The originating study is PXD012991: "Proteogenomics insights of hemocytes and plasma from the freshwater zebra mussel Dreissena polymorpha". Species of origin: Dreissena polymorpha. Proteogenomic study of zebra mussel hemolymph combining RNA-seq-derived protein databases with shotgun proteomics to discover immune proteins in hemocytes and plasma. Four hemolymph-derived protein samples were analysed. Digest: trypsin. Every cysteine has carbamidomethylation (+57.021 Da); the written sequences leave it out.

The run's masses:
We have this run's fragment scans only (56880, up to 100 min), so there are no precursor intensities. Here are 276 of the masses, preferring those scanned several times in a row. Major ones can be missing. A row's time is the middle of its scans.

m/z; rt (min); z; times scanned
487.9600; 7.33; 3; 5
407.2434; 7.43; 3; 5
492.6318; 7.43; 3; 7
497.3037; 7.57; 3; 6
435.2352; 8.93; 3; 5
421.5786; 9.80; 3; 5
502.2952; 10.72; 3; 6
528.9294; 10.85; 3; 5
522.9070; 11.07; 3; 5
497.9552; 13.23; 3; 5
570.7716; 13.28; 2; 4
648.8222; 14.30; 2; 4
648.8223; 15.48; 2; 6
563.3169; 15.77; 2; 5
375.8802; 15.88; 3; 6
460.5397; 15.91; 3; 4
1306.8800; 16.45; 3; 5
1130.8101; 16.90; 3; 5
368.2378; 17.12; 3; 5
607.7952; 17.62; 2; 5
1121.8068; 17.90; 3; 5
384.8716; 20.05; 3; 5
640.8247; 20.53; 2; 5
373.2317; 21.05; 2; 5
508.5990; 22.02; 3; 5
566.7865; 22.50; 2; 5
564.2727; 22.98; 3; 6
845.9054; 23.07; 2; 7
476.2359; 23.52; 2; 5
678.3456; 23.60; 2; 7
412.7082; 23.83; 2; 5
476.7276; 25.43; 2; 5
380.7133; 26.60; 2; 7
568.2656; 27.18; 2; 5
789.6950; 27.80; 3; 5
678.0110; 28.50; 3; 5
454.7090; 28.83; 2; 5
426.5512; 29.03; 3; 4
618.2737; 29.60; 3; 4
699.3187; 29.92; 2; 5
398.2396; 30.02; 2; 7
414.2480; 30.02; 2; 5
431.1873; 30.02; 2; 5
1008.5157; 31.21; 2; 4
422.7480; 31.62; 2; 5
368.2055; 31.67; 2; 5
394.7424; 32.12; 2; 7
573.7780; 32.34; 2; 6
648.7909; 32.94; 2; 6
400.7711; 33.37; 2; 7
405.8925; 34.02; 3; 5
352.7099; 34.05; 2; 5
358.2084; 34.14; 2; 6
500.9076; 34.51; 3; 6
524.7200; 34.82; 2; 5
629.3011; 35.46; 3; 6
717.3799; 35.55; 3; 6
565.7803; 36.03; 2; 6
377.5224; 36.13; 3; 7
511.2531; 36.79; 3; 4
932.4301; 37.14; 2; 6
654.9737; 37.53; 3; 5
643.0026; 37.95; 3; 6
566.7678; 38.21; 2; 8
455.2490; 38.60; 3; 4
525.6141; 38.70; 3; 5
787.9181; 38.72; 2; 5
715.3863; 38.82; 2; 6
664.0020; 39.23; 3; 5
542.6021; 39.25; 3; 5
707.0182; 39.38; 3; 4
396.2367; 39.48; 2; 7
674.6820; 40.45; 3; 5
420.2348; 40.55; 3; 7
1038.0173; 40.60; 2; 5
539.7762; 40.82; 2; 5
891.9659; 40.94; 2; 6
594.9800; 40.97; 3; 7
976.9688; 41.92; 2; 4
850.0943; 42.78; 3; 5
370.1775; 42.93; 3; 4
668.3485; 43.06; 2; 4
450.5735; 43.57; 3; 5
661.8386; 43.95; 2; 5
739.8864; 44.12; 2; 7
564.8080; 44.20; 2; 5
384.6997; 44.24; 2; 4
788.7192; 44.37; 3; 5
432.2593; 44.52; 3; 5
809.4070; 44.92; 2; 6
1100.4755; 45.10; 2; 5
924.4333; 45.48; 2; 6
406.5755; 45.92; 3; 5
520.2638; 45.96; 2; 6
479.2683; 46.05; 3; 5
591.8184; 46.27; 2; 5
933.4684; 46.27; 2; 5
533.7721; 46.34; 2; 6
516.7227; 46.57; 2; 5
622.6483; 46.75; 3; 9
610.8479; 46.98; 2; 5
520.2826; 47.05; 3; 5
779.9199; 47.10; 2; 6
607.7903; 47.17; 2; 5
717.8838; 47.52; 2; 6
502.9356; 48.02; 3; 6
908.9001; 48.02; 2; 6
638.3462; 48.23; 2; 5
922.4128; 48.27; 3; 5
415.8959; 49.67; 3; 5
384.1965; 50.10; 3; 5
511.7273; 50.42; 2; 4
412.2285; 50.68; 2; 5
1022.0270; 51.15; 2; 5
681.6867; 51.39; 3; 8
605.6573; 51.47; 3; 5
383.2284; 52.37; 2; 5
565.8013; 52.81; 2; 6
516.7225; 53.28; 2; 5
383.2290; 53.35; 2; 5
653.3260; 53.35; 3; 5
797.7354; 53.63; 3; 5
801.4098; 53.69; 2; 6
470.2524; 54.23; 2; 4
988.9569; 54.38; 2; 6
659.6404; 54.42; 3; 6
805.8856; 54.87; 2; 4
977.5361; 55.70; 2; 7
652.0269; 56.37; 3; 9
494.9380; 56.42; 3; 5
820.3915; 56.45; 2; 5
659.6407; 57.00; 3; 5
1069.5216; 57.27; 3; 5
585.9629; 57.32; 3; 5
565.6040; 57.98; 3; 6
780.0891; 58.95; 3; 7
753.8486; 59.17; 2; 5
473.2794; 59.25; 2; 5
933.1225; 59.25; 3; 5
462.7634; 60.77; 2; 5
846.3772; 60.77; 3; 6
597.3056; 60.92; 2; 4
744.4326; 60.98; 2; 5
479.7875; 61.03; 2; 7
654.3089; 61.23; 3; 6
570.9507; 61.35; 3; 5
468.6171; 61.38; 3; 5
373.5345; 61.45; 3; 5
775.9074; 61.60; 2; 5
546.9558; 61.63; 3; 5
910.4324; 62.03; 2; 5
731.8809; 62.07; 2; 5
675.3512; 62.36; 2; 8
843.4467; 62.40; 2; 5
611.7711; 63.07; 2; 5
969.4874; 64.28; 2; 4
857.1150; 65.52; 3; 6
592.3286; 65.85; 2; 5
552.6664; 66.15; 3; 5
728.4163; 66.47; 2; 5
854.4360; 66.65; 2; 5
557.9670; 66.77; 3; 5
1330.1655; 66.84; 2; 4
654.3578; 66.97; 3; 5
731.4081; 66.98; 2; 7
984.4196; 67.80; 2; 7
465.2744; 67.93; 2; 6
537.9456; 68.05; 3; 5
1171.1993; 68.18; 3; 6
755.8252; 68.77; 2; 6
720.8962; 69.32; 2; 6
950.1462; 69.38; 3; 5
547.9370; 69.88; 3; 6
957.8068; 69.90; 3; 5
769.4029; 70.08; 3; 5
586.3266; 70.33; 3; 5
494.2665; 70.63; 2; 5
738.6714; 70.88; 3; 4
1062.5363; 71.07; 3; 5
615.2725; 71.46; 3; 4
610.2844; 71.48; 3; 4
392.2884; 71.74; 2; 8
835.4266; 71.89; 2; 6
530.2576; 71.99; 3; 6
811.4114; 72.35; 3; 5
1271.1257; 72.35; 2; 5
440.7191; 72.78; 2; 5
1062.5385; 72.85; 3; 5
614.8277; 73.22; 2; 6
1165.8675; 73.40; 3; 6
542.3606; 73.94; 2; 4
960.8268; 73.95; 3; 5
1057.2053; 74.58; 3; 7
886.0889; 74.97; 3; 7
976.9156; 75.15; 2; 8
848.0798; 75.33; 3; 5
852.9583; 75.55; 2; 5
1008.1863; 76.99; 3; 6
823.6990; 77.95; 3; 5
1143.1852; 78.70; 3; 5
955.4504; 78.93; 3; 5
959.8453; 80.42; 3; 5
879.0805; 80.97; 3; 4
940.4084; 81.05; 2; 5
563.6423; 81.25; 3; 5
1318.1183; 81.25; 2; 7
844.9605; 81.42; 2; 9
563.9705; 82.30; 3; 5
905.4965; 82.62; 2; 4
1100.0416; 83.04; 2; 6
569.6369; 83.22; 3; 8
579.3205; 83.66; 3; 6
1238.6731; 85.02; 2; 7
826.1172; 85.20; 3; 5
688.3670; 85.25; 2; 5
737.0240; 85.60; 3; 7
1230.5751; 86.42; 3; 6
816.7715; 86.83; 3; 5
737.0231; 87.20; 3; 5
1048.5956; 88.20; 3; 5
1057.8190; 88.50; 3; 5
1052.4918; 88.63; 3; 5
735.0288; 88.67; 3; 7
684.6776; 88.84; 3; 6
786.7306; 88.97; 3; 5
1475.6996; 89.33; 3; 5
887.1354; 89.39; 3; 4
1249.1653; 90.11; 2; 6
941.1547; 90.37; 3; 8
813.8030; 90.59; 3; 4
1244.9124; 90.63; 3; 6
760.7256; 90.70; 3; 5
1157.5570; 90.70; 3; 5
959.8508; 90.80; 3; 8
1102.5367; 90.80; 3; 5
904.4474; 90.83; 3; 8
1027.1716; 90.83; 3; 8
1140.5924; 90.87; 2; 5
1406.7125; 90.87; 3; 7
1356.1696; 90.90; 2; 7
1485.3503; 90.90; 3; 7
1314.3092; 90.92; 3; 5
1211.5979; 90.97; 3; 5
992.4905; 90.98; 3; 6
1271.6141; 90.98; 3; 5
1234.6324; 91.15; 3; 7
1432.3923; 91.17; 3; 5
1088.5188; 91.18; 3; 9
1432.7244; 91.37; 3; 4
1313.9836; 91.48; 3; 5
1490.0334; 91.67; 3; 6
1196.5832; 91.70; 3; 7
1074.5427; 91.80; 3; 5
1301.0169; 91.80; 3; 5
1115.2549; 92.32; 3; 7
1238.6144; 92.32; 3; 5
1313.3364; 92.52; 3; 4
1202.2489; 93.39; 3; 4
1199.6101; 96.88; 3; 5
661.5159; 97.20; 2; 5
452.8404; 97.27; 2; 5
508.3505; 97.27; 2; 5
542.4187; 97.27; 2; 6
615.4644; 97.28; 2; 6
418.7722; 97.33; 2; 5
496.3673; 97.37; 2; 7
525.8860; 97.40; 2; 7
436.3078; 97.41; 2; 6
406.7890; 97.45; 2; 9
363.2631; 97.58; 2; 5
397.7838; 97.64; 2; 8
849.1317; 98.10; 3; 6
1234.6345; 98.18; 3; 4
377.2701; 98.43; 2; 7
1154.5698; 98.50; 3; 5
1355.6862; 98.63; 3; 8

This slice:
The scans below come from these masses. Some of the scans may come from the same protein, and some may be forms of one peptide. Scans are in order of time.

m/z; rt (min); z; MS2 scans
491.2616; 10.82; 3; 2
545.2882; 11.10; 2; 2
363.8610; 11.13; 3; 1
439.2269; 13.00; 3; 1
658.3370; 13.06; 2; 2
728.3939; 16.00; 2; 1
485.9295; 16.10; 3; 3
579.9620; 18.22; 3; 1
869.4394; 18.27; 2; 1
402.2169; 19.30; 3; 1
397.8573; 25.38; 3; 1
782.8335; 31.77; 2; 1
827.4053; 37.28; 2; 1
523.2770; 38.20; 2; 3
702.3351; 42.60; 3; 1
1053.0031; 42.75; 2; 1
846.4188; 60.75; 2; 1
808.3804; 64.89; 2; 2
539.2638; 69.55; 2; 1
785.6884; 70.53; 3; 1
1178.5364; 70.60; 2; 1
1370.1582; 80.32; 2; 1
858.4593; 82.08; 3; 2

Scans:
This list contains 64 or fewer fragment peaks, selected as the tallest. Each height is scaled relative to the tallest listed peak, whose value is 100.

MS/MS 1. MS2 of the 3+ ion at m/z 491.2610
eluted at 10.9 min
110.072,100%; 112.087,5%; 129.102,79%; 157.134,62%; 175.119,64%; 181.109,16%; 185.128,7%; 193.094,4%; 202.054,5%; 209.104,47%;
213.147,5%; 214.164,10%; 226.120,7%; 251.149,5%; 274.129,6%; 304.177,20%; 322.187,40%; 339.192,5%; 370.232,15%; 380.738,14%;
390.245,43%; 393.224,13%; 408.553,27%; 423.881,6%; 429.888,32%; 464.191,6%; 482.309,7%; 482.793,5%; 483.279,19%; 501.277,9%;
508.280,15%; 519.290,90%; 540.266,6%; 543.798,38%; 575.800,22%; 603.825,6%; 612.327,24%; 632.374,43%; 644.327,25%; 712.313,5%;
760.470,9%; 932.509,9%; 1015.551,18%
Peak assignments: 110.072 imm(H), 112.087 imm(R-NH3), 157.134 a2+, 175.119 y1+, 181.109 internal-HA-CO, 185.128 b2+, 209.104 internal-HA, 251.149 internal-IH, 304.177 b3-H2O+, 322.187 b3+, 380.738 y6++, 390.245 y3+, 393.224 b4+, 429.888 y11+++, 501.277 y4-H2O+, 519.290 y4+, 540.266 b5+, 543.798 y10-CH4SO++, 575.800 y10++, 612.327 y11-CH4SO++, 632.374 y5+, 644.327 y11++, 712.313 b7+, 760.470 y6+, 932.509 y8+, 1015.551 y9-CH4SO+
Match: AIHAM(+15.99)GDKIESKR
P(correct): 99%
From: Propionyl-CoA carboxylase alpha chain, mitochondrial (DPMN_138067, A0A9D4JEA1)

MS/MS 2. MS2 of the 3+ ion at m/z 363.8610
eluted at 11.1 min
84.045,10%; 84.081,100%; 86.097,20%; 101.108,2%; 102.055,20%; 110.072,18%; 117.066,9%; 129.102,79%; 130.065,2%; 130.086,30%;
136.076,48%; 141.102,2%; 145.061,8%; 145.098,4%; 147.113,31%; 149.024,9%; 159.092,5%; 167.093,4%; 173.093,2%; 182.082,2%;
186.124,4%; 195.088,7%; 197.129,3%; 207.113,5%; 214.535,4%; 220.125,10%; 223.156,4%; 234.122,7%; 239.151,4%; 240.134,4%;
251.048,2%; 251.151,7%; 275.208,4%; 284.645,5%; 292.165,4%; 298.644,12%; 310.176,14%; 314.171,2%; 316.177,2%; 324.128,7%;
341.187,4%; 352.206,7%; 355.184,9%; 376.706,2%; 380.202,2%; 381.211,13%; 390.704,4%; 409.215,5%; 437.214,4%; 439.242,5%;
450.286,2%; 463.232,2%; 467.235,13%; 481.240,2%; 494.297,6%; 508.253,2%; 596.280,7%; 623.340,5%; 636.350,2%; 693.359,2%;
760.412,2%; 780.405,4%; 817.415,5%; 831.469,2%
Peak assignments: 84.045 imm(E-H2O), 84.081 imm(K-NH3), 86.097 imm(L/I), 101.108 imm(K), 102.055 imm(E), 110.072 imm(H), 117.066 a2+, 129.102 y1-H2O+, 130.086 y1-NH3+, 136.076 imm(Y), 145.061 b2+, 147.113 y1+, 167.093 internal-GH-CO, 186.124 internal-GK, 195.088 internal-GH, 234.122 b5++, 292.165 y2-H2O+, 298.644 b6++, 310.176 y2+, 314.171 internal-ELA, 324.128 internal-GHE, 355.184 b7++, 380.202 internal-GKGH, 381.211 y3+, 390.704 b8++, 409.215 y7++, 437.214 internal-GHEL, 439.242 a5+, 463.232 b9-H2O++, 467.235 b5+, 494.297 y4+, 596.280 b6+, 623.340 y5+, 780.405 b8+, 817.415 y7+
Match: SGKGHELAYK
P(correct): 99%
From: Propionyl-CoA carboxylase alpha chain, mitochondrial (DPMN_138067, A0A9D4JEA1)

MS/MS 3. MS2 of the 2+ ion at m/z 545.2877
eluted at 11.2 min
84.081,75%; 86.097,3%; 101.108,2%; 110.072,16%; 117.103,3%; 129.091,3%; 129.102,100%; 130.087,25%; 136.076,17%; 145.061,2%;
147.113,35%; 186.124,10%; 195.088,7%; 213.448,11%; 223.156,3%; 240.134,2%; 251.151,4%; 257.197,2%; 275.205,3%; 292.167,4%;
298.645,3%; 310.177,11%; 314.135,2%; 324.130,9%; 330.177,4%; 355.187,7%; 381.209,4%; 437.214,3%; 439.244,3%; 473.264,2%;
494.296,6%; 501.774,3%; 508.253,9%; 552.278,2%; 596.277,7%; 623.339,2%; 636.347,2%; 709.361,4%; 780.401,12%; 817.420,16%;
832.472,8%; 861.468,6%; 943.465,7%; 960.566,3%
The same neutral mass as scan 2, at another charge and at about the same time. The peaks in common include scan 2's b7++, b8+, y1+, y2+, y3+, y4+, y5+ and y7+.
Peak assignments: 84.081 imm(K-NH3), 86.097 imm(L/I), 101.108 imm(K), 110.072 imm(H), 129.102 y1-H2O+, 130.087 y1-NH3+, 136.076 imm(Y), 145.061 b2+, 147.113 y1+, 186.124 internal-GK, 195.088 internal-GH, 292.167 y2-H2O+, 298.645 b6++, 310.177 y2+, 324.130 internal-GHE, 330.177 b4+, 355.187 b7++, 381.209 y3+, 437.214 internal-GHEL, 473.264 y8++, 494.296 y4+, 501.774 y9++, 596.277 b6+, 623.339 y5+, 709.361 b7+, 780.401 b8+, 817.420 y7+, 943.465 b9+
Match: SGKGHELAYK
P(correct): 99%
From: Propionyl-CoA carboxylase alpha chain, mitochondrial (DPMN_138067, A0A9D4JEA1)

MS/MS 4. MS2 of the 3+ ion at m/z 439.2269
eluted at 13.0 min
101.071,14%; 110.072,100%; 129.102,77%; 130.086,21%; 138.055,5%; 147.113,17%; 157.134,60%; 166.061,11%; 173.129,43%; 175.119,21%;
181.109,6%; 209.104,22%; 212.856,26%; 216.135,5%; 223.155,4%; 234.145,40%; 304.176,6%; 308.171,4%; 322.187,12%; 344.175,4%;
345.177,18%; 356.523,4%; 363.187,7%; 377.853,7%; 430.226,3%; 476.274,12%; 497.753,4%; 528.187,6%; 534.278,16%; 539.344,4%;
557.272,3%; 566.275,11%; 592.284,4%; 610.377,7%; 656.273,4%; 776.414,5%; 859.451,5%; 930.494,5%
Against scan 1, the neutral mass is about 156.10 Da lighter. Recurring here: that scan's b3+. Shifted by that mass, divided by the ion's charge: that scan's y3+ to 234.145 (y2+ here), y4+ to 363.187 (y3+ here), y5+ to 476.274 (y4+ here), y8+ to 776.414 (y7+ here), y11++ to 566.275 (y10++ here).
Peak assignments: 110.072 imm(H), 129.102 y1-H2O+, 130.086 y1-NH3+, 147.113 y1+, 157.134 a2+, 181.109 internal-HA-CO, 209.104 internal-HA, 216.135 y2-H2O+, 234.145 y2+, 304.176 b3-H2O+, 322.187 b3+, 345.177 y3-H2O+, 363.187 y3+, 377.853 y10+++, 476.274 y4+, 534.278 y10-CH4SO++, 557.272 y10-H2O++, 566.275 y10++, 776.414 y7+, 859.451 y8-CH4SO+, 930.494 y9-CH4SO+
Match: AIHAM(+15.99)GDKIESK
P(correct): 99%
From: Propionyl-CoA carboxylase alpha chain, mitochondrial (DPMN_138067, A0A9D4JEA1)

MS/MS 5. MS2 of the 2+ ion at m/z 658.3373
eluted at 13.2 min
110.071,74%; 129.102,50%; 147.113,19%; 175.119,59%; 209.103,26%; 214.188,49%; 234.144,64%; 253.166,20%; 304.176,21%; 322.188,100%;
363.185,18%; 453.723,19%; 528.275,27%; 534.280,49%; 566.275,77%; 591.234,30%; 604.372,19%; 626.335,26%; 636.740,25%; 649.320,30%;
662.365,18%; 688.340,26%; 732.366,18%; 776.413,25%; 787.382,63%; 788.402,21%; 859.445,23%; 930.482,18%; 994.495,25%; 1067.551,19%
Same neutral mass as scan 4, at another charge and at about the same time. Shared peaks include that scan's b3+, y1+, y2+, y3+, y7+ and y10++.
Peak assignments: 110.071 imm(H), 129.102 y1-H2O+, 147.113 y1+, 209.103 internal-HA, 234.144 y2+, 304.176 b3-H2O+, 322.188 b3+, 363.185 y3+, 453.723 y8-NH3++, 534.280 y10-CH4SO++, 566.275 y10++, 604.372 y5+, 626.335 precursor-CH4SO++, 649.320 precursor-H2O++, 776.413 y7+, 994.495 y9+, 1067.551 y10-CH4SO+
Match: AIHAM(+15.99)GDKIESK
P(correct): 99%
From: Propionyl-CoA carboxylase alpha chain, mitochondrial (DPMN_138067, A0A9D4JEA1)

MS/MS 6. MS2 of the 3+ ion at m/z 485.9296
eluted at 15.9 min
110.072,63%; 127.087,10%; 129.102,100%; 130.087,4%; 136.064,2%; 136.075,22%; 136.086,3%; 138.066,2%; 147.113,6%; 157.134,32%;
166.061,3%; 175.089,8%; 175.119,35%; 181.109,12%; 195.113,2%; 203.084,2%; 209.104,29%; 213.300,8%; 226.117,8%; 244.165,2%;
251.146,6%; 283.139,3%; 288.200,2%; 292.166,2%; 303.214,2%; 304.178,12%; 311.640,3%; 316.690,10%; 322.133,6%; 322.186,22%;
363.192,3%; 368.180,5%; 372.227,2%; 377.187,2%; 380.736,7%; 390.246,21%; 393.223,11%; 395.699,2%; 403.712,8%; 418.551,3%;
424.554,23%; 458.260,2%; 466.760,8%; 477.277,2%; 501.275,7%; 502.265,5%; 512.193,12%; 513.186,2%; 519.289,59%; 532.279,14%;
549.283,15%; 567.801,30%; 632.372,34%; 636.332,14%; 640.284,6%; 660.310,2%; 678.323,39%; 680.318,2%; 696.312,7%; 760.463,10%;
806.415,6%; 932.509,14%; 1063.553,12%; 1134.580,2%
Against scan 1, this peptide measures about 15.99 Da lighter. The peaks in common include scan 1's b4+, y1+, y3+, y4+, y5+, y6+, y6++ and y8+. Moved by the same mass, divided by the ion's charge: scan 1's b7+ to 696.312, y10++ to 567.801, y11++ to 636.332, y11+++ to 424.554.
Peak assignments: 110.072 imm(H), 157.134 a2+, 175.089 internal-AM-CO, 175.119 y1+, 181.109 internal-HA-CO, 203.084 internal-AM, 209.104 internal-HA, 251.146 y4-H2O++, 303.214 y2+, 304.178 b3-H2O+, 316.690 y5++, 322.186 b3+, 372.227 y6-NH3++, 380.736 y6++, 390.246 y3+, 393.223 b4+, 424.554 y11+++, 458.260 internal-KIES, 466.760 y8++, 501.275 y4-H2O+, 502.265 y4-NH3+, 519.289 y4+, 532.279 y9++, 567.801 y10++, 632.372 y5+, 636.332 y11++, 696.312 b7+, 760.463 y6+, 932.509 y8+, 1063.553 y9+, 1134.580 y10+
Match: AIHAMGDKIESKR
P(correct): 99%
From: Propionyl-CoA carboxylase alpha chain, mitochondrial (DPMN_138067, A0A9D4JEA1)

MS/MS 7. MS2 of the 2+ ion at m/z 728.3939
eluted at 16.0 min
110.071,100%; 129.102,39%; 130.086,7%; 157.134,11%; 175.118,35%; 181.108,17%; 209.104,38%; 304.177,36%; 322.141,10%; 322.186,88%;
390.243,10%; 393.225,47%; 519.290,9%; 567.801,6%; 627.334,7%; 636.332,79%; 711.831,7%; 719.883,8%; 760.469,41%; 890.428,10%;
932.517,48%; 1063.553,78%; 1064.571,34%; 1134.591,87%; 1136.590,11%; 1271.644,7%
The same neutral mass as scan 6, at another charge and at about the same time. The peaks in common include that scan's y3+, y4+, y6+, y8+, y9+, y10+, y10++ and y11++.
Peak assignments: 110.071 imm(H), 157.134 a2+, 175.118 y1+, 181.108 internal-HA-CO, 209.104 internal-HA, 304.177 b3-H2O+, 322.186 b3+, 390.243 y3+, 393.225 b4+, 519.290 y4+, 567.801 y10++, 627.334 y11-H2O++, 636.332 y11++, 719.883 precursor-NH3++, 760.469 y6+, 932.517 y8+, 1063.553 y9+, 1134.591 y10+, 1271.644 y11+
Match: AIHAMGDKIESKR
P(correct): 99%
From: Propionyl-CoA carboxylase alpha chain, mitochondrial (DPMN_138067, A0A9D4JEA1)

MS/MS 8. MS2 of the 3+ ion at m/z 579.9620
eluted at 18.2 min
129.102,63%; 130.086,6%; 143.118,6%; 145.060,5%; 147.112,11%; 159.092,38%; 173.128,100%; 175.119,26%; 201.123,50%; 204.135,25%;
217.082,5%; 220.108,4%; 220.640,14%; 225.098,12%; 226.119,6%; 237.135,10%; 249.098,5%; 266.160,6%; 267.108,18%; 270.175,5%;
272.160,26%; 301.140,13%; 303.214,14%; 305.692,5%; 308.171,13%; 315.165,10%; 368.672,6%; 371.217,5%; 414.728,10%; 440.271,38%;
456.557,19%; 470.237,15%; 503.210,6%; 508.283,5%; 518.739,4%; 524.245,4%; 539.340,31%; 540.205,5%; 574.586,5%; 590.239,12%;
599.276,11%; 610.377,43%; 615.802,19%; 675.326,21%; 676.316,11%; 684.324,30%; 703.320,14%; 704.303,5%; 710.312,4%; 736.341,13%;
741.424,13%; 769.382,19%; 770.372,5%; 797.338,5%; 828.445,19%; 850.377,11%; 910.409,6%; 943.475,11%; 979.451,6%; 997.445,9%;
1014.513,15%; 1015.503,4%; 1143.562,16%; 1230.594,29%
Peak assignments: 173.128 a2+, 175.119 y1+, 201.123 b2+, 217.082 internal-SE, 220.640 y3++, 225.098 internal-HS, 237.135 internal-VH, 266.160 internal-HK, 270.175 y4++, 272.160 b3+, 303.214 y2+, 305.692 y5++, 308.171 internal-AVH, 371.217 y6++, 414.728 y7++, 440.271 y3+, 508.283 b5+, 539.340 y4+, 610.377 y5+, 615.802 y11++, 675.326 y12-H2O++, 684.324 y12++, 741.424 y6+, 769.382 y14++, 828.445 y7+, 910.409 b9+, 943.475 y8+, 979.451 b10-H2O+, 997.445 b10+, 1014.513 y9+, 1143.562 y10+, 1230.594 y11+
Match: TVAVHSEADSMAVHKR
P(correct): 99%
From: Propionyl-CoA carboxylase alpha chain, mitochondrial (DPMN_138067, A0A9D4JEA1)

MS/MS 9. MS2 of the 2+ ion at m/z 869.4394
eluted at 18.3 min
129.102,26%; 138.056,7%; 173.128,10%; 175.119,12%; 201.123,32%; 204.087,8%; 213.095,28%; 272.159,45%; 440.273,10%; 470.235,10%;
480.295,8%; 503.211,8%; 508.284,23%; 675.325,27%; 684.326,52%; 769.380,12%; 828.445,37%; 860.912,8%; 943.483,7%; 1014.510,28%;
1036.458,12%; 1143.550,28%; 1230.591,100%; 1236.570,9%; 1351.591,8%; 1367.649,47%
Same neutral mass as scan 8, at another charge and at about the same time. Shared peaks include that scan's y3+, y7+, y8+, y9+, y10+, y11+, y12++ and y14++.
Peak assignments: 173.128 a2+, 175.119 y1+, 201.123 b2+, 272.159 b3+, 440.273 y3+, 480.295 a5+, 508.284 b5+, 675.325 y12-H2O++, 684.326 y12++, 769.380 y14++, 828.445 y7+, 860.912 precursor-NH3++, 943.483 y8+, 1014.510 y9+, 1143.550 y10+, 1230.591 y11+, 1367.649 y12+
Match: TVAVHSEADSMAVHKR
P(correct): 99%
From: Propionyl-CoA carboxylase alpha chain, mitochondrial (DPMN_138067, A0A9D4JEA1)

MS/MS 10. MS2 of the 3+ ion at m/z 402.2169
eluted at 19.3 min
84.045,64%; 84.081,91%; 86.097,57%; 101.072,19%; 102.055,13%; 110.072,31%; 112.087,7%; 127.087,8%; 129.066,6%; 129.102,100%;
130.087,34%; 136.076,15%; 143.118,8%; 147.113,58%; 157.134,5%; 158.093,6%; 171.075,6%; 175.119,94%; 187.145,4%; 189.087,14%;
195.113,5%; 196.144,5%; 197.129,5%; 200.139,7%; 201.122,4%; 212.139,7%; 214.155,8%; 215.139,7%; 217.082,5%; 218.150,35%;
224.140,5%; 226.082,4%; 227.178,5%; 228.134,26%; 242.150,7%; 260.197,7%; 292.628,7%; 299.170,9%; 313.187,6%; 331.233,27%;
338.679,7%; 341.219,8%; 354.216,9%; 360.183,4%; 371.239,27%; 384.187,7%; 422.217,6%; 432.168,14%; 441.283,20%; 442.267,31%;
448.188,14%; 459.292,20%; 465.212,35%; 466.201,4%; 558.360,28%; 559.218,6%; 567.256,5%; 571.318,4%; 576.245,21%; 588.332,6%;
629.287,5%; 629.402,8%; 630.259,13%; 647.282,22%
Peak assignments: 84.045 imm(Q-NH3), 84.081 imm(K-NH3), 86.097 imm(L/I), 101.072 imm(Q), 129.102 y1-H2O+, 130.087 y1-NH3+, 147.113 y1+, 200.139 y2-H2O+, 201.122 y2-NH3+, 212.139 b2-CH4SO+, 218.150 y2+, 299.170 internal-QAV, 313.187 internal-QLA, 331.233 y3+, 341.219 internal-VQL, 384.187 b4-CH4SO+, 441.283 y4-H2O+, 442.267 y4-NH3+, 448.188 b4+, 459.292 y4+, 558.360 y5+, 559.218 b5-NH3+, 576.245 b5+, 629.402 y6+, 630.259 b6-NH3+, 647.282 b6+
Match: KM(+15.99)GDQAVQLAK
P(correct): 99%
From: Propionyl-CoA carboxylase alpha chain, mitochondrial (DPMN_138067, A0A9D4JEA1)

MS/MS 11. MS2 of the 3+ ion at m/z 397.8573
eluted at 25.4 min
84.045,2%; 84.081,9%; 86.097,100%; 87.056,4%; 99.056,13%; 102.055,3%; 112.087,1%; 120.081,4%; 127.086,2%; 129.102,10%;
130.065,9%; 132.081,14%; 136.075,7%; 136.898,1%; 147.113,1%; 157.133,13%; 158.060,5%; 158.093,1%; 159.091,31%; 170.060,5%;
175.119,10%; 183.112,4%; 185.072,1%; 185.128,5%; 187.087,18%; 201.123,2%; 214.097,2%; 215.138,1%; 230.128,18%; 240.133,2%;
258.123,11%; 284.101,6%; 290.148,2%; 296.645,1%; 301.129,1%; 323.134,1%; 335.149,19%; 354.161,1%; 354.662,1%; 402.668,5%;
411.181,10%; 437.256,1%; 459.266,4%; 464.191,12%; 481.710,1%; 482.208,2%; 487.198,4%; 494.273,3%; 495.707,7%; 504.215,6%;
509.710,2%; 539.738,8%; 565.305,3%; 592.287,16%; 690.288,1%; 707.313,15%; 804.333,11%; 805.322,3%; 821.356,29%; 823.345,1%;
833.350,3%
Peak assignments: 84.045 imm(E-H2O), 84.081 imm(K-NH3), 86.097 imm(L/I), 87.056 imm(N), 102.055 imm(E), 112.087 imm(R-NH3), 157.133 a2+, 158.093 y1-NH3+, 159.091 imm(W), 175.119 y1+, 185.128 b2+, 230.128 internal-AW-CO, 258.123 internal-AW, 296.645 y4++, 301.129 internal-WN, 335.149 y2+, 354.161 y5++, 402.668 y6-NH3++, 411.181 y6++, 464.191 y3+, 495.707 y7-NH3++, 539.738 y8++, 592.287 y4+, 690.288 y5-NH3+, 707.313 y5+, 804.333 y6-NH3+, 821.356 y6+
Match: IAWNDKECR
P(correct): 99%
From: Propionyl-CoA carboxylase alpha chain, mitochondrial (DPMN_138067, A0A9D4JEA1)

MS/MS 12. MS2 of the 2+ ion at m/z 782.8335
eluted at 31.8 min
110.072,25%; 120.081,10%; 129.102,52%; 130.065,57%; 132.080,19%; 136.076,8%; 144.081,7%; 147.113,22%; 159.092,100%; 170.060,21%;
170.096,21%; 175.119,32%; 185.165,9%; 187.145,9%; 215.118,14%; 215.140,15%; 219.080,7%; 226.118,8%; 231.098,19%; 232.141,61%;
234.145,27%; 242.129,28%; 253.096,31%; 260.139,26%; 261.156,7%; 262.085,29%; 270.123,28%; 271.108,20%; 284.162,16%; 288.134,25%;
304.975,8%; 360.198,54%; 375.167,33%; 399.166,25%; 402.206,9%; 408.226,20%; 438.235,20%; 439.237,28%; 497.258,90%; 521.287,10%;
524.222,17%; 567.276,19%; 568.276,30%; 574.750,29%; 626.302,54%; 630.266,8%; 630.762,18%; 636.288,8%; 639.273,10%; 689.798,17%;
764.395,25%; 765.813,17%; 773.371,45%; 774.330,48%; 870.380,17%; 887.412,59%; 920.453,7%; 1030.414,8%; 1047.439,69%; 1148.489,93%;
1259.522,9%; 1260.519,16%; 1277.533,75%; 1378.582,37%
Peak assignments: 110.072 imm(H), 120.081 imm(F), 159.092 imm(W), 175.119 y1+, 231.098 internal-TE, 232.141 y2+, 260.139 a2+, 262.085 internal-TC, 270.123 b2-H2O+, 288.134 b2+, 360.198 y3+, 399.166 b3-H2O+, 497.258 y4+, 524.222 y8++, 574.750 y9++, 626.302 y5+, 630.266 y10-H2O++, 630.762 y10-NH3++, 639.273 y10++, 689.798 y11++, 773.371 y6+, 774.330 precursor-NH3++, 870.380 y7-NH3+, 887.412 y7+, 1030.414 y8-NH3+, 1047.439 y8+, 1148.489 y9+, 1259.522 y10-H2O+, 1260.519 y10-NH3+, 1277.533 y10+, 1378.582 y11+
Match: WTETCNFEHQGR
P(correct): 99%
From: SCP domain-containing protein (DPMN_187403, A0A9D4DN97)

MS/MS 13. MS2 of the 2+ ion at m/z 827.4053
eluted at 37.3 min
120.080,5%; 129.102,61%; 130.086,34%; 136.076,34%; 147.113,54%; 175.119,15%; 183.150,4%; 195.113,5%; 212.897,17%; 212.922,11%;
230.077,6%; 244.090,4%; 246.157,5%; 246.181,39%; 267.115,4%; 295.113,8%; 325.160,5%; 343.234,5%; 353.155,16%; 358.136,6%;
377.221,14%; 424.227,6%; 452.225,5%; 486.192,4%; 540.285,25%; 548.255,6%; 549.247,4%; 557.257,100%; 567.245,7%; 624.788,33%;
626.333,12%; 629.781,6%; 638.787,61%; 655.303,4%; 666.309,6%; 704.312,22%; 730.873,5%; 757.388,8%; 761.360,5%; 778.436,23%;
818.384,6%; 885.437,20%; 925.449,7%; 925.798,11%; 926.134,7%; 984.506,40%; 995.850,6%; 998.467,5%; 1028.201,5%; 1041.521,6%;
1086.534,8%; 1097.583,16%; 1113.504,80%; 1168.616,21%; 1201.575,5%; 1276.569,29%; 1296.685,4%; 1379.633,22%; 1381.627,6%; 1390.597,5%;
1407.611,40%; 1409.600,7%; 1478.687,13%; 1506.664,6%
Peak assignments: 175.119 y1+, 230.077 b2+, 358.136 b3+, 486.192 b4+, 626.333 y5+, 885.437 y7+, 984.506 y8+, 1097.583 y9+, 1168.616 y10+, 1296.685 y11+
Match: NDQQAIVQMHNSIR
P(correct): 90%
From: SCP domain-containing protein (DPMN_187403, A0A9D4DN97)
Further peaks fit a co-eluting peptide: ASGHVDRFQDYMVK, 2+, precursor 826.90. Ions: 147.113 y1+, 246.181 y2+, 353.155 b4+, 377.221 y3+, 452.225 b5+, 540.285 y4+, 1086.534 y8+, 1113.504 b10+, 1201.575 y9+, 1276.569 b11+, 1407.611 b12+

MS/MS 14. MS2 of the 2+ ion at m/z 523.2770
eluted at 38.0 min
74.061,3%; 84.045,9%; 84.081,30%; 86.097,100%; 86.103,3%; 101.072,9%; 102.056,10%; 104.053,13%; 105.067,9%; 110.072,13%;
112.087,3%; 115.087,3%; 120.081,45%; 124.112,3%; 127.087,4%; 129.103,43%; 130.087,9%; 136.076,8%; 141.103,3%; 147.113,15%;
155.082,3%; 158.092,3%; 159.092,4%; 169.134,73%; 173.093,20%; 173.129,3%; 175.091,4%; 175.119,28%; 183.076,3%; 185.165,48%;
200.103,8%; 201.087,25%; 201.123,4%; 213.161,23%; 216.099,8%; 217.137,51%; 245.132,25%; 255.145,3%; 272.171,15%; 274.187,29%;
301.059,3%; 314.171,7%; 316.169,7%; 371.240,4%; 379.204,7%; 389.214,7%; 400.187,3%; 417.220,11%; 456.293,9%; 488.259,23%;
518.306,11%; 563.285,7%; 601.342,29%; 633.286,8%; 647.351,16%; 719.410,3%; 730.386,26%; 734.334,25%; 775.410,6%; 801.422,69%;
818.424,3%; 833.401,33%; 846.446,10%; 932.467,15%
Peak assignments: 74.061 imm(T), 84.045 imm(E-H2O), 86.097 imm(L/I), 102.056 imm(E), 112.087 imm(R-NH3), 158.092 y1-NH3+, 175.119 y1+, 185.165 a2+, 213.161 b2+, 274.187 y2+, 389.214 y3+, 633.286 y5+, 734.334 y6+, 833.401 y7+, 932.467 y8+
Match: LVVTEDDVR
P(correct): 90%
From: Selenide, water dikinase (DPMN_121294, A0A9D4GMZ0)

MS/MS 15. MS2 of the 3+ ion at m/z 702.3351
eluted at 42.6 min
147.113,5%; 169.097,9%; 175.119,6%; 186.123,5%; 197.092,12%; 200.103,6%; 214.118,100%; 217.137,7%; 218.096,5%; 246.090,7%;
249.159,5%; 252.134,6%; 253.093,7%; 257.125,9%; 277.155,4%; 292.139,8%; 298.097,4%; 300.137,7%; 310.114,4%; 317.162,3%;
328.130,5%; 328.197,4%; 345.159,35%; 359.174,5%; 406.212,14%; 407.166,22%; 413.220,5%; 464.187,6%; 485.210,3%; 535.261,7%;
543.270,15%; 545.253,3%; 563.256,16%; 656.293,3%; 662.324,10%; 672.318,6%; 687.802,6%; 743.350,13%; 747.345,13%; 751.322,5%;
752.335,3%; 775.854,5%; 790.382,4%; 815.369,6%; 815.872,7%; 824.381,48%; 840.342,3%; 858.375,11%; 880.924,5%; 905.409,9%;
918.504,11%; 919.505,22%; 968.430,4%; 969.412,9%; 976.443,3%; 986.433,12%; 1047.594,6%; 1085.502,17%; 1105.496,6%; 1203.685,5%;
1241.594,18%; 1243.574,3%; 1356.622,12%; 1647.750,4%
Peak assignments: 147.113 y1+, 186.123 a2+, 197.092 b2-NH3+, 214.118 b2+, 218.096 internal-NM-CO, 246.090 internal-NM, 253.093 internal-HD, 292.139 internal-PGH, 298.097 internal-HC, 310.114 internal-GHD, 317.162 a3+, 328.130 b3-NH3+, 345.159 b3+, 359.174 internal-NMI, 406.212 y3+, 407.166 internal-PGHD, 464.187 internal-PGHDG, 485.210 y8-NH3++, 543.270 y4+, 563.256 internal-PGHDGV, 672.318 y5+, 743.350 y6+, 747.345 y13++, 775.854 y14++, 815.369 y15-H2O++, 815.872 y15-NH3++, 824.381 y15++, 858.375 y7+, 880.924 y16++, 968.430 y8-H2O+, 969.412 y8-NH3+, 986.433 y8+, 1085.502 y9+, 1241.594 y11+, 1356.622 y12+, 1647.750 y15+
Match: VNMIPGHDGVVQDAEHCVK
P(correct): 99%
From: Propionyl-CoA carboxylase alpha chain, mitochondrial (DPMN_138067, A0A9D4JEA1)

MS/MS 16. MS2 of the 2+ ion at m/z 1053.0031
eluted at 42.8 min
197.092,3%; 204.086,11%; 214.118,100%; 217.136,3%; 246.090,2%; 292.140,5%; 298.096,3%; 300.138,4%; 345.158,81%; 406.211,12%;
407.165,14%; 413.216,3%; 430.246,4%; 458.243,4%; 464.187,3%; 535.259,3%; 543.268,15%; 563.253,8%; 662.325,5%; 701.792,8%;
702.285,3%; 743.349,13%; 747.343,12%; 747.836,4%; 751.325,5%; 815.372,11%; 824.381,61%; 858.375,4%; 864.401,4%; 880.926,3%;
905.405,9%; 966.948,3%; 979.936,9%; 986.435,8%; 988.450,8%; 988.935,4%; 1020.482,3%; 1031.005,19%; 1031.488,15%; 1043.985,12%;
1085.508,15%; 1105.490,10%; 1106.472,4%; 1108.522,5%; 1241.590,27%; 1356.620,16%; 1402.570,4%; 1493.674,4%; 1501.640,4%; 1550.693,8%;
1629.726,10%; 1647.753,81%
Same neutral mass as scan 15, at another charge and at about the same time. The peaks in common include scan 15's y8+, y9+, y11+, y12+, y13++, y15+, y15++ and y16++.
Peak assignments: 197.092 b2-NH3+, 214.118 b2+, 246.090 internal-NM, 292.140 internal-PGH, 298.096 internal-HC, 345.158 b3+, 406.211 y3+, 407.165 internal-PGHD, 430.246 a4+, 458.243 b4+, 464.187 internal-PGHDG, 543.268 y4+, 563.253 internal-PGHDGV, 743.349 y6+, 747.343 y13++, 815.372 y15-H2O++, 824.381 y15++, 858.375 y7+, 864.401 b8+, 880.926 y16++, 979.936 b18++, 986.435 y8+, 1020.482 b10+, 1043.985 precursor-H2O++, 1085.508 y9+, 1241.590 y11+, 1356.620 y12+, 1493.674 y13+, 1550.693 y14+, 1629.726 y15-H2O+, 1647.753 y15+
Match: VNMIPGHDGVVQDAEHCVK
P(correct): 99%
From: Propionyl-CoA carboxylase alpha chain, mitochondrial (DPMN_138067, A0A9D4JEA1)

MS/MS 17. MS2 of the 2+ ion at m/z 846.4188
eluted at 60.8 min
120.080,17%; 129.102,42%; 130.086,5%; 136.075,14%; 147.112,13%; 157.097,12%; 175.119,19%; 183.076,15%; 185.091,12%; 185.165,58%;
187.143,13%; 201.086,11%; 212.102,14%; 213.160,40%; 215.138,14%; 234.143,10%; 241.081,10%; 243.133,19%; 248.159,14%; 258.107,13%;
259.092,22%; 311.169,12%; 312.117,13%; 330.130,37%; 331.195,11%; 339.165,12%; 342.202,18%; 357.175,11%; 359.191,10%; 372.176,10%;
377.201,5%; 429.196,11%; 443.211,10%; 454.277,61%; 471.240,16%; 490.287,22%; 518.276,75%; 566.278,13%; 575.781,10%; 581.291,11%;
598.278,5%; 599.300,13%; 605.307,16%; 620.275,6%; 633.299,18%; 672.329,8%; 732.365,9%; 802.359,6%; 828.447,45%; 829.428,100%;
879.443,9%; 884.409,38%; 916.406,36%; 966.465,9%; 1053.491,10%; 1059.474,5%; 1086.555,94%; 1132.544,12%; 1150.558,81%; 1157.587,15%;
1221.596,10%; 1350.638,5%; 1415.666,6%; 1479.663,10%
Peak assignments: 120.080 imm(F), 175.119 y1+, 185.165 a2+, 213.160 b2+, 312.117 internal-EEA-H2O, 330.130 internal-EEA, 342.202 b3+, 372.176 internal-LEE, 443.211 internal-LEEA, 454.277 y4-CH4SO+, 471.240 b4+, 518.276 y4+, 575.781 y10++, 633.299 y5+, 732.365 y6+, 879.443 y7+, 966.465 y8+, 1053.491 y9+, 1086.555 y10-CH4SO+, 1132.544 y10-H2O+, 1150.558 y10+, 1157.587 y11-CH4SO+, 1221.596 y11+, 1350.638 y12+, 1479.663 y13+
Match: VLEEAPSSFVDPVM(+15.99)R
P(correct): 99%
From: Propionyl-CoA carboxylase alpha chain, mitochondrial (DPMN_138067, A0A9D4JEA1)

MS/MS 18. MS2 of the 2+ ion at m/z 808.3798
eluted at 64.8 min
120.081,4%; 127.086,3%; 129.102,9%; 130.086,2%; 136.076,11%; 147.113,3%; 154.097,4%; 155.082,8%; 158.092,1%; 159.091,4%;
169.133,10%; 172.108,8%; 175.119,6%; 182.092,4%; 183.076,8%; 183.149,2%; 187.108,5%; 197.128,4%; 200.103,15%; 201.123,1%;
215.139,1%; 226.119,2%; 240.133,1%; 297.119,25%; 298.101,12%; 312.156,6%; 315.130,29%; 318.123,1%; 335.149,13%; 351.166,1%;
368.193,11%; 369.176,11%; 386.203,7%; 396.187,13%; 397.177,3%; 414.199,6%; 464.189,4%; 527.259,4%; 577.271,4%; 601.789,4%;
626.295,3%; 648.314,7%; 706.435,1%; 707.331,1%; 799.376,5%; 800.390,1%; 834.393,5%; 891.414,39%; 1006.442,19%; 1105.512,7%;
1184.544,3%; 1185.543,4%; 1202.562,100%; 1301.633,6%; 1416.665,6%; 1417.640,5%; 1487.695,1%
Peak assignments: 158.092 y1-NH3+, 159.091 imm(W), 169.133 internal-VP-CO, 172.108 a2+, 175.119 y1+, 182.092 b2-H2O+, 183.076 b2-NH3+, 197.128 internal-VP, 200.103 b2+, 297.119 b3-H2O+, 298.101 b3-NH3+, 312.156 internal-DVP, 315.130 b3+, 318.123 y2-NH3+, 335.149 y2+, 369.176 internal-PVDG, 386.203 a4+, 396.187 b4-H2O+, 414.199 b4+, 464.189 y3+, 577.271 y4+, 601.789 y10++, 626.295 internal-PVDGWA, 648.314 y5+, 707.331 b7-H2O+, 799.376 precursor-H2O++, 834.393 y6+, 891.414 y7+, 1006.442 y8+, 1105.512 y9+, 1184.544 y10-H2O+, 1185.543 y10-NH3+, 1202.562 y10+, 1301.633 y11+, 1416.665 y12+, 1487.695 y13+
Match: QADVPVDGWALECR
P(correct): 99%
From: Propionyl-CoA carboxylase alpha chain, mitochondrial (DPMN_138067, A0A9D4JEA1)

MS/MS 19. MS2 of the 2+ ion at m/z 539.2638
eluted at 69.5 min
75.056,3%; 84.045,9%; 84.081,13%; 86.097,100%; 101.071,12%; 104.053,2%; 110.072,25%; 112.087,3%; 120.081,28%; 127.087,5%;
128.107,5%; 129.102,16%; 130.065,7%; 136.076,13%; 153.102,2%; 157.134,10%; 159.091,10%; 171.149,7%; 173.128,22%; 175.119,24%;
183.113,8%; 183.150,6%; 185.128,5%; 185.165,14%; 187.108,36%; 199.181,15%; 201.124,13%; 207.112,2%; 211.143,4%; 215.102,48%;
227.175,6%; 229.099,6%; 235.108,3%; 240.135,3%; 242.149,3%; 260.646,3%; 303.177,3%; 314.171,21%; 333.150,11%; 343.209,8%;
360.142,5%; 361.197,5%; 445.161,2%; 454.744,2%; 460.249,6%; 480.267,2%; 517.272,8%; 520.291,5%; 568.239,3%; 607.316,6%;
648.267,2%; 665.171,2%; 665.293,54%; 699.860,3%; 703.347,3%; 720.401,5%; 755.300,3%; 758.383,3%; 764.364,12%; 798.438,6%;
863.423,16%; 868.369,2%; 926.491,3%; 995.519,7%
Peak assignments: 104.053 imm(M), 112.087 imm(R-NH3), 175.119 y1+, 187.108 a2+, 215.102 b2+, 314.171 b3+, 333.150 y5++, 360.142 internal-PMM, 568.239 y4+, 648.267 y5-NH3+, 665.293 y5+, 764.364 y6+, 863.423 y7+
Match: DVVVPMMMR
P(correct): 90%
From: Selenide, water dikinase (DPMN_121294, A0A9D4GMZ0)

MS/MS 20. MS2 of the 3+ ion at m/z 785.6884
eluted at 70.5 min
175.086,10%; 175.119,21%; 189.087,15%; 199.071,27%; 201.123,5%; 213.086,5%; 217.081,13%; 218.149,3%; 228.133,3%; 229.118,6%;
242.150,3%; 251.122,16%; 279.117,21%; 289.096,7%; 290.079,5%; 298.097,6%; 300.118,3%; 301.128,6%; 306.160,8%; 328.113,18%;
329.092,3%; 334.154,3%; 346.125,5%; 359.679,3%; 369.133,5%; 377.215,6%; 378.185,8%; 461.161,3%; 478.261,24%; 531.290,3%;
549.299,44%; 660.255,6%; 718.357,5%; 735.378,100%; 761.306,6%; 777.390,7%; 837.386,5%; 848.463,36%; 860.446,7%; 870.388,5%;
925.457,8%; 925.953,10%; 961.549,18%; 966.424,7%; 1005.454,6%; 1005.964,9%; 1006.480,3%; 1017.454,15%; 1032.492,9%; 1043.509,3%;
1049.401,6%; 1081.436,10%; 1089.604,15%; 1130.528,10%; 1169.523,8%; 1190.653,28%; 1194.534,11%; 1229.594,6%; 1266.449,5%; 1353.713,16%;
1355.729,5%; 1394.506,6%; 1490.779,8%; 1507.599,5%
Peak assignments: 175.119 y1+, 189.087 a2+, 199.071 b2-H2O+, 217.081 b2+, 242.150 internal-QL, 289.096 internal-CGA, 290.079 internal-EC, 298.097 internal-CH, 301.128 internal-HY, 328.113 b3-H2O+, 346.125 b3+, 359.679 y6-NH3++, 369.133 internal-ACH, 377.215 y3+, 461.161 internal-CHY, 478.261 y4+, 531.290 y5-H2O+, 549.299 y5+, 718.357 y6-NH3+, 735.378 y6+, 848.463 y7+, 925.457 y16++, 925.953 y16++ M+1, 961.549 y8+, 1089.604 y9+, 1190.653 y10+, 1266.449 b11+, 1353.713 y11+, 1394.506 b12+, 1490.779 y12+, 1507.599 b13+
Match: DTECGAACHYTQLIWATTTR
P(correct): 99%
From: SCP domain-containing protein (DPMN_187403, A0A9D4DN97)

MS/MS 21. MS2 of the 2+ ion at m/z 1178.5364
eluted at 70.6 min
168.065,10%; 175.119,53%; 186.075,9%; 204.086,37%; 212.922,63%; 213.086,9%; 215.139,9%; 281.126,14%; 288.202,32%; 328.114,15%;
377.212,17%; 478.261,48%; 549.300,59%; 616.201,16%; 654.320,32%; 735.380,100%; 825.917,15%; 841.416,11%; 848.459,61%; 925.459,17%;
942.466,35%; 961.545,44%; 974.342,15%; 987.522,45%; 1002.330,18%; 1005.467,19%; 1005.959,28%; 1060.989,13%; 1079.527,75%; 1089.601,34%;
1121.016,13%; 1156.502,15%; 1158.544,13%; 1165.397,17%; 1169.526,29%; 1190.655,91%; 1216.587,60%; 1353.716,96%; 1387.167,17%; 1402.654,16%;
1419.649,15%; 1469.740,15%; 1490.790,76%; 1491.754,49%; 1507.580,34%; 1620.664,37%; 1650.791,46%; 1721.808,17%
Peak assignments: 175.119 y1+, 328.114 b3-H2O+, 377.212 y3+, 478.261 y4+, 549.300 y5+, 616.201 b6-H2O+, 735.380 y6+, 825.917 y13++, 848.459 y7+, 925.459 y16++, 961.545 y8+, 974.342 a9+, 1002.330 b9+, 1005.467 y17++, 1060.989 y18-H2O++, 1089.601 y9+, 1165.397 b10+, 1169.526 precursor-NH3++, 1190.655 y10+, 1353.716 y11+, 1490.790 y12+, 1507.580 b13+, 1620.664 b14+, 1650.791 y13+
Match: DTECGAACHYTQLIWATTTR with an M+1 precursor
P(correct): 99%
From: SCP domain-containing protein (DPMN_187403, A0A9D4DN97)

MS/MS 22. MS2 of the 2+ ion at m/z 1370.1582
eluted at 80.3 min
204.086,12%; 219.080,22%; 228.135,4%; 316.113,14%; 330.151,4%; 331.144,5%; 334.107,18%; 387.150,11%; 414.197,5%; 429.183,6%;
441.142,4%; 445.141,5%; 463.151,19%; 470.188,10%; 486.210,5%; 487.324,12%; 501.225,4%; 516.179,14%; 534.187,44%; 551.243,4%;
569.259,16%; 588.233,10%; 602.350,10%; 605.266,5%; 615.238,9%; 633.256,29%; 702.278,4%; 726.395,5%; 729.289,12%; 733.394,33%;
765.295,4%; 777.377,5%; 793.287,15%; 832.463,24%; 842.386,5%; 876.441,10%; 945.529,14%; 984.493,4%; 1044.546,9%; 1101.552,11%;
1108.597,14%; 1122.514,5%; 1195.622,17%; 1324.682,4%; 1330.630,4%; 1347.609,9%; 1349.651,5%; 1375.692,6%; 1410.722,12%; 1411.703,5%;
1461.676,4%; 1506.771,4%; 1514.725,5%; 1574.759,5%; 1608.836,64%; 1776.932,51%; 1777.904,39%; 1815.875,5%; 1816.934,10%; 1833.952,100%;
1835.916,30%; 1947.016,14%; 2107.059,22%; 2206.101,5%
Peak assignments: 219.080 b2+, 228.135 internal-NI, 316.113 internal-ADE, 331.144 internal-AVC, 334.107 b3+, 387.150 internal-ADEA, 414.197 internal-PTSQ, 445.141 b4-H2O+, 463.151 b4+, 470.188 b5-CH4SO+, 487.324 y4+, 516.179 b5-H2O+, 534.187 b5+, 569.259 b6-CH4SO+, 602.350 y5+, 615.238 b6-H2O+, 633.256 b6+, 729.289 b7-CH4SO+, 733.394 y6+, 765.295 a7+, 793.287 b7+, 832.463 y7+, 1108.597 y9+, 1410.722 y12+, 1608.836 y14+, 1776.932 y16+, 1816.934 y17-NH3+, 1833.952 y17+, 1947.016 y18+, 2107.059 y19+, 2206.101 y20+
Match: M(+15.99)ADEAVCIGPAPTSQSYLVMDNILK
P(correct): 99%
From: Propionyl-CoA carboxylase alpha chain, mitochondrial (DPMN_138067, A0A9D4JEA1)

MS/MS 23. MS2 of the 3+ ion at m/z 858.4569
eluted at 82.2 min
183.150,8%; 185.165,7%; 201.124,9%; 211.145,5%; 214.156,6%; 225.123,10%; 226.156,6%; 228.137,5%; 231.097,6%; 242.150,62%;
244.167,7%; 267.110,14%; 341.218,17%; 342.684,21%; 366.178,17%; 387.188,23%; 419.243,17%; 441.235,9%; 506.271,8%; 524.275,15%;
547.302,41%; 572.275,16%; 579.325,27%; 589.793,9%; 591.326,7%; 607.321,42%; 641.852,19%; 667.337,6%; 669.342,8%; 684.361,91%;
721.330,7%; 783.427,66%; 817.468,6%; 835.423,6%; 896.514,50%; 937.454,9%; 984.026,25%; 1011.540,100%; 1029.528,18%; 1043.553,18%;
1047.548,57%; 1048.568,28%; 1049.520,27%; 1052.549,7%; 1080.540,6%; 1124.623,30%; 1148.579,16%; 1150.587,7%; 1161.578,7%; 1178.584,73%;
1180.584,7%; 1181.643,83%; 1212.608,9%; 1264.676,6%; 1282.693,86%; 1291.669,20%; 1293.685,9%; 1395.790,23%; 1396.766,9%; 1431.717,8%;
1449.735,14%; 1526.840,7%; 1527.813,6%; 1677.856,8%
Peak assignments: 183.150 internal-PI-CO, 211.145 internal-PI, 214.156 a2+, 225.123 b2-NH3+, 231.097 internal-TE, 242.150 b2+, 267.110 internal-EH, 341.218 b3+, 342.684 y5++, 366.178 internal-VEH, 387.188 internal-TGID, 419.243 y3+, 441.235 internal-PITE, 506.271 y8++, 524.275 b9++, 547.302 y4+, 572.275 internal-PITEM, 579.325 a5+, 589.793 b10++, 591.326 y10++, 607.321 b5+, 641.852 y11++, 667.337 y5-NH3+, 684.361 y5+, 783.427 y6+, 896.514 y7+, 984.026 y17++, 1011.540 y8+, 1029.528 b9-H2O+, 1043.553 y18-H2O++, 1047.548 b9+, 1052.549 y18++, 1124.623 y9+, 1150.587 a10+, 1178.584 b10+, 1181.643 y10+, 1264.676 y11-H2O+, 1282.693 y11+, 1291.669 b11+, 1395.790 y12+, 1431.717 b13-H2O+, 1449.735 b13+, 1677.856 b15+
Match: LQVEHPITEMITGIDIVHQMLR
P(correct): 99%
From: Propionyl-CoA carboxylase alpha chain, mitochondrial (DPMN_138067, A0A9D4JEA1)

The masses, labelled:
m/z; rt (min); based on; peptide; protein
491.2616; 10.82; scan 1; AIHAM(+15.99)GDKIESKR; Propionyl-CoA carboxylase alpha chain, mitochondrial (A0A9D4JEA1)
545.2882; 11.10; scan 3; SGKGHELAYK; Propionyl-CoA carboxylase alpha chain, mitochondrial (A0A9D4JEA1)
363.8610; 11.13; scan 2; SGKGHELAYK; Propionyl-CoA carboxylase alpha chain, mitochondrial (A0A9D4JEA1)
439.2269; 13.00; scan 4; AIHAM(+15.99)GDKIESK; Propionyl-CoA carboxylase alpha chain, mitochondrial (A0A9D4JEA1)
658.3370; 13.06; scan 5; AIHAM(+15.99)GDKIESK; Propionyl-CoA carboxylase alpha chain, mitochondrial (A0A9D4JEA1)
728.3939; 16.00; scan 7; AIHAMGDKIESKR; Propionyl-CoA carboxylase alpha chain, mitochondrial (A0A9D4JEA1)
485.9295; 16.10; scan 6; AIHAMGDKIESKR; Propionyl-CoA carboxylase alpha chain, mitochondrial (A0A9D4JEA1)
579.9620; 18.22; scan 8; TVAVHSEADSMAVHKR; Propionyl-CoA carboxylase alpha chain, mitochondrial (A0A9D4JEA1)
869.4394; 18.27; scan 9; TVAVHSEADSMAVHKR; Propionyl-CoA carboxylase alpha chain, mitochondrial (A0A9D4JEA1)
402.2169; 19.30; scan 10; KM(+15.99)GDQAVQLAK; Propionyl-CoA carboxylase alpha chain, mitochondrial (A0A9D4JEA1)
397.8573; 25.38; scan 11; IAWNDKECR; Propionyl-CoA carboxylase alpha chain, mitochondrial (A0A9D4JEA1)
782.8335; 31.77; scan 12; WTETCNFEHQGR; SCP domain-containing protein (A0A9D4DN97)
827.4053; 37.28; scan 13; NDQQAIVQMHNSIR; SCP domain-containing protein (A0A9D4DN97)
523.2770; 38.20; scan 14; LVVTEDDVR; Selenide, water dikinase (A0A9D4GMZ0)
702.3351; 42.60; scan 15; VNMIPGHDGVVQDAEHCVK; Propionyl-CoA carboxylase alpha chain, mitochondrial (A0A9D4JEA1)
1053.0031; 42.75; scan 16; VNMIPGHDGVVQDAEHCVK; Propionyl-CoA carboxylase alpha chain, mitochondrial (A0A9D4JEA1)
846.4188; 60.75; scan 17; VLEEAPSSFVDPVM(+15.99)R; Propionyl-CoA carboxylase alpha chain, mitochondrial (A0A9D4JEA1)
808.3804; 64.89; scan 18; QADVPVDGWALECR; Propionyl-CoA carboxylase alpha chain, mitochondrial (A0A9D4JEA1)
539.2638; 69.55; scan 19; DVVVPMMMR; Selenide, water dikinase (A0A9D4GMZ0)
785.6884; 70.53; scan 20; DTECGAACHYTQLIWATTTR; SCP domain-containing protein (A0A9D4DN97)
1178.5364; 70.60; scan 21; DTECGAACHYTQLIWATTTR with an M+1 precursor; SCP domain-containing protein (A0A9D4DN97)
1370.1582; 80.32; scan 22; M(+15.99)ADEAVCIGPAPTSQSYLVMDNILK; Propionyl-CoA carboxylase alpha chain, mitochondrial (A0A9D4JEA1)
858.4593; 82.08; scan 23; LQVEHPITEMITGIDIVHQMLR; Propionyl-CoA carboxylase alpha chain, mitochondrial (A0A9D4JEA1)

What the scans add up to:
- Scans 1, 2, 3, 4, 5, 6, 7, 8, 9, 10, 11, 15, 16, 17, 18, 22 and 23: 11 peptides of Propionyl-CoA carboxylase alpha chain, mitochondrial (DPMN_138067, A0A9D4JEA1). These scans cover residues 60-100, 141-153, 160-178, 202-210, 270-284, 286-296 and 325-370 of its 699 residues.
- Scans 12, 13, 20 and 21: 3 peptides of SCP domain-containing protein (DPMN_187403, A0A9D4DN97). These scans cover residues 29-42, 66-77 and 116-135 of its 200 residues.
- Scans 14 and 19: 2 peptides of Selenide, water dikinase (DPMN_121294, A0A9D4GMZ0). These scans cover residues 71-79 and 159-167 of its 315 residues.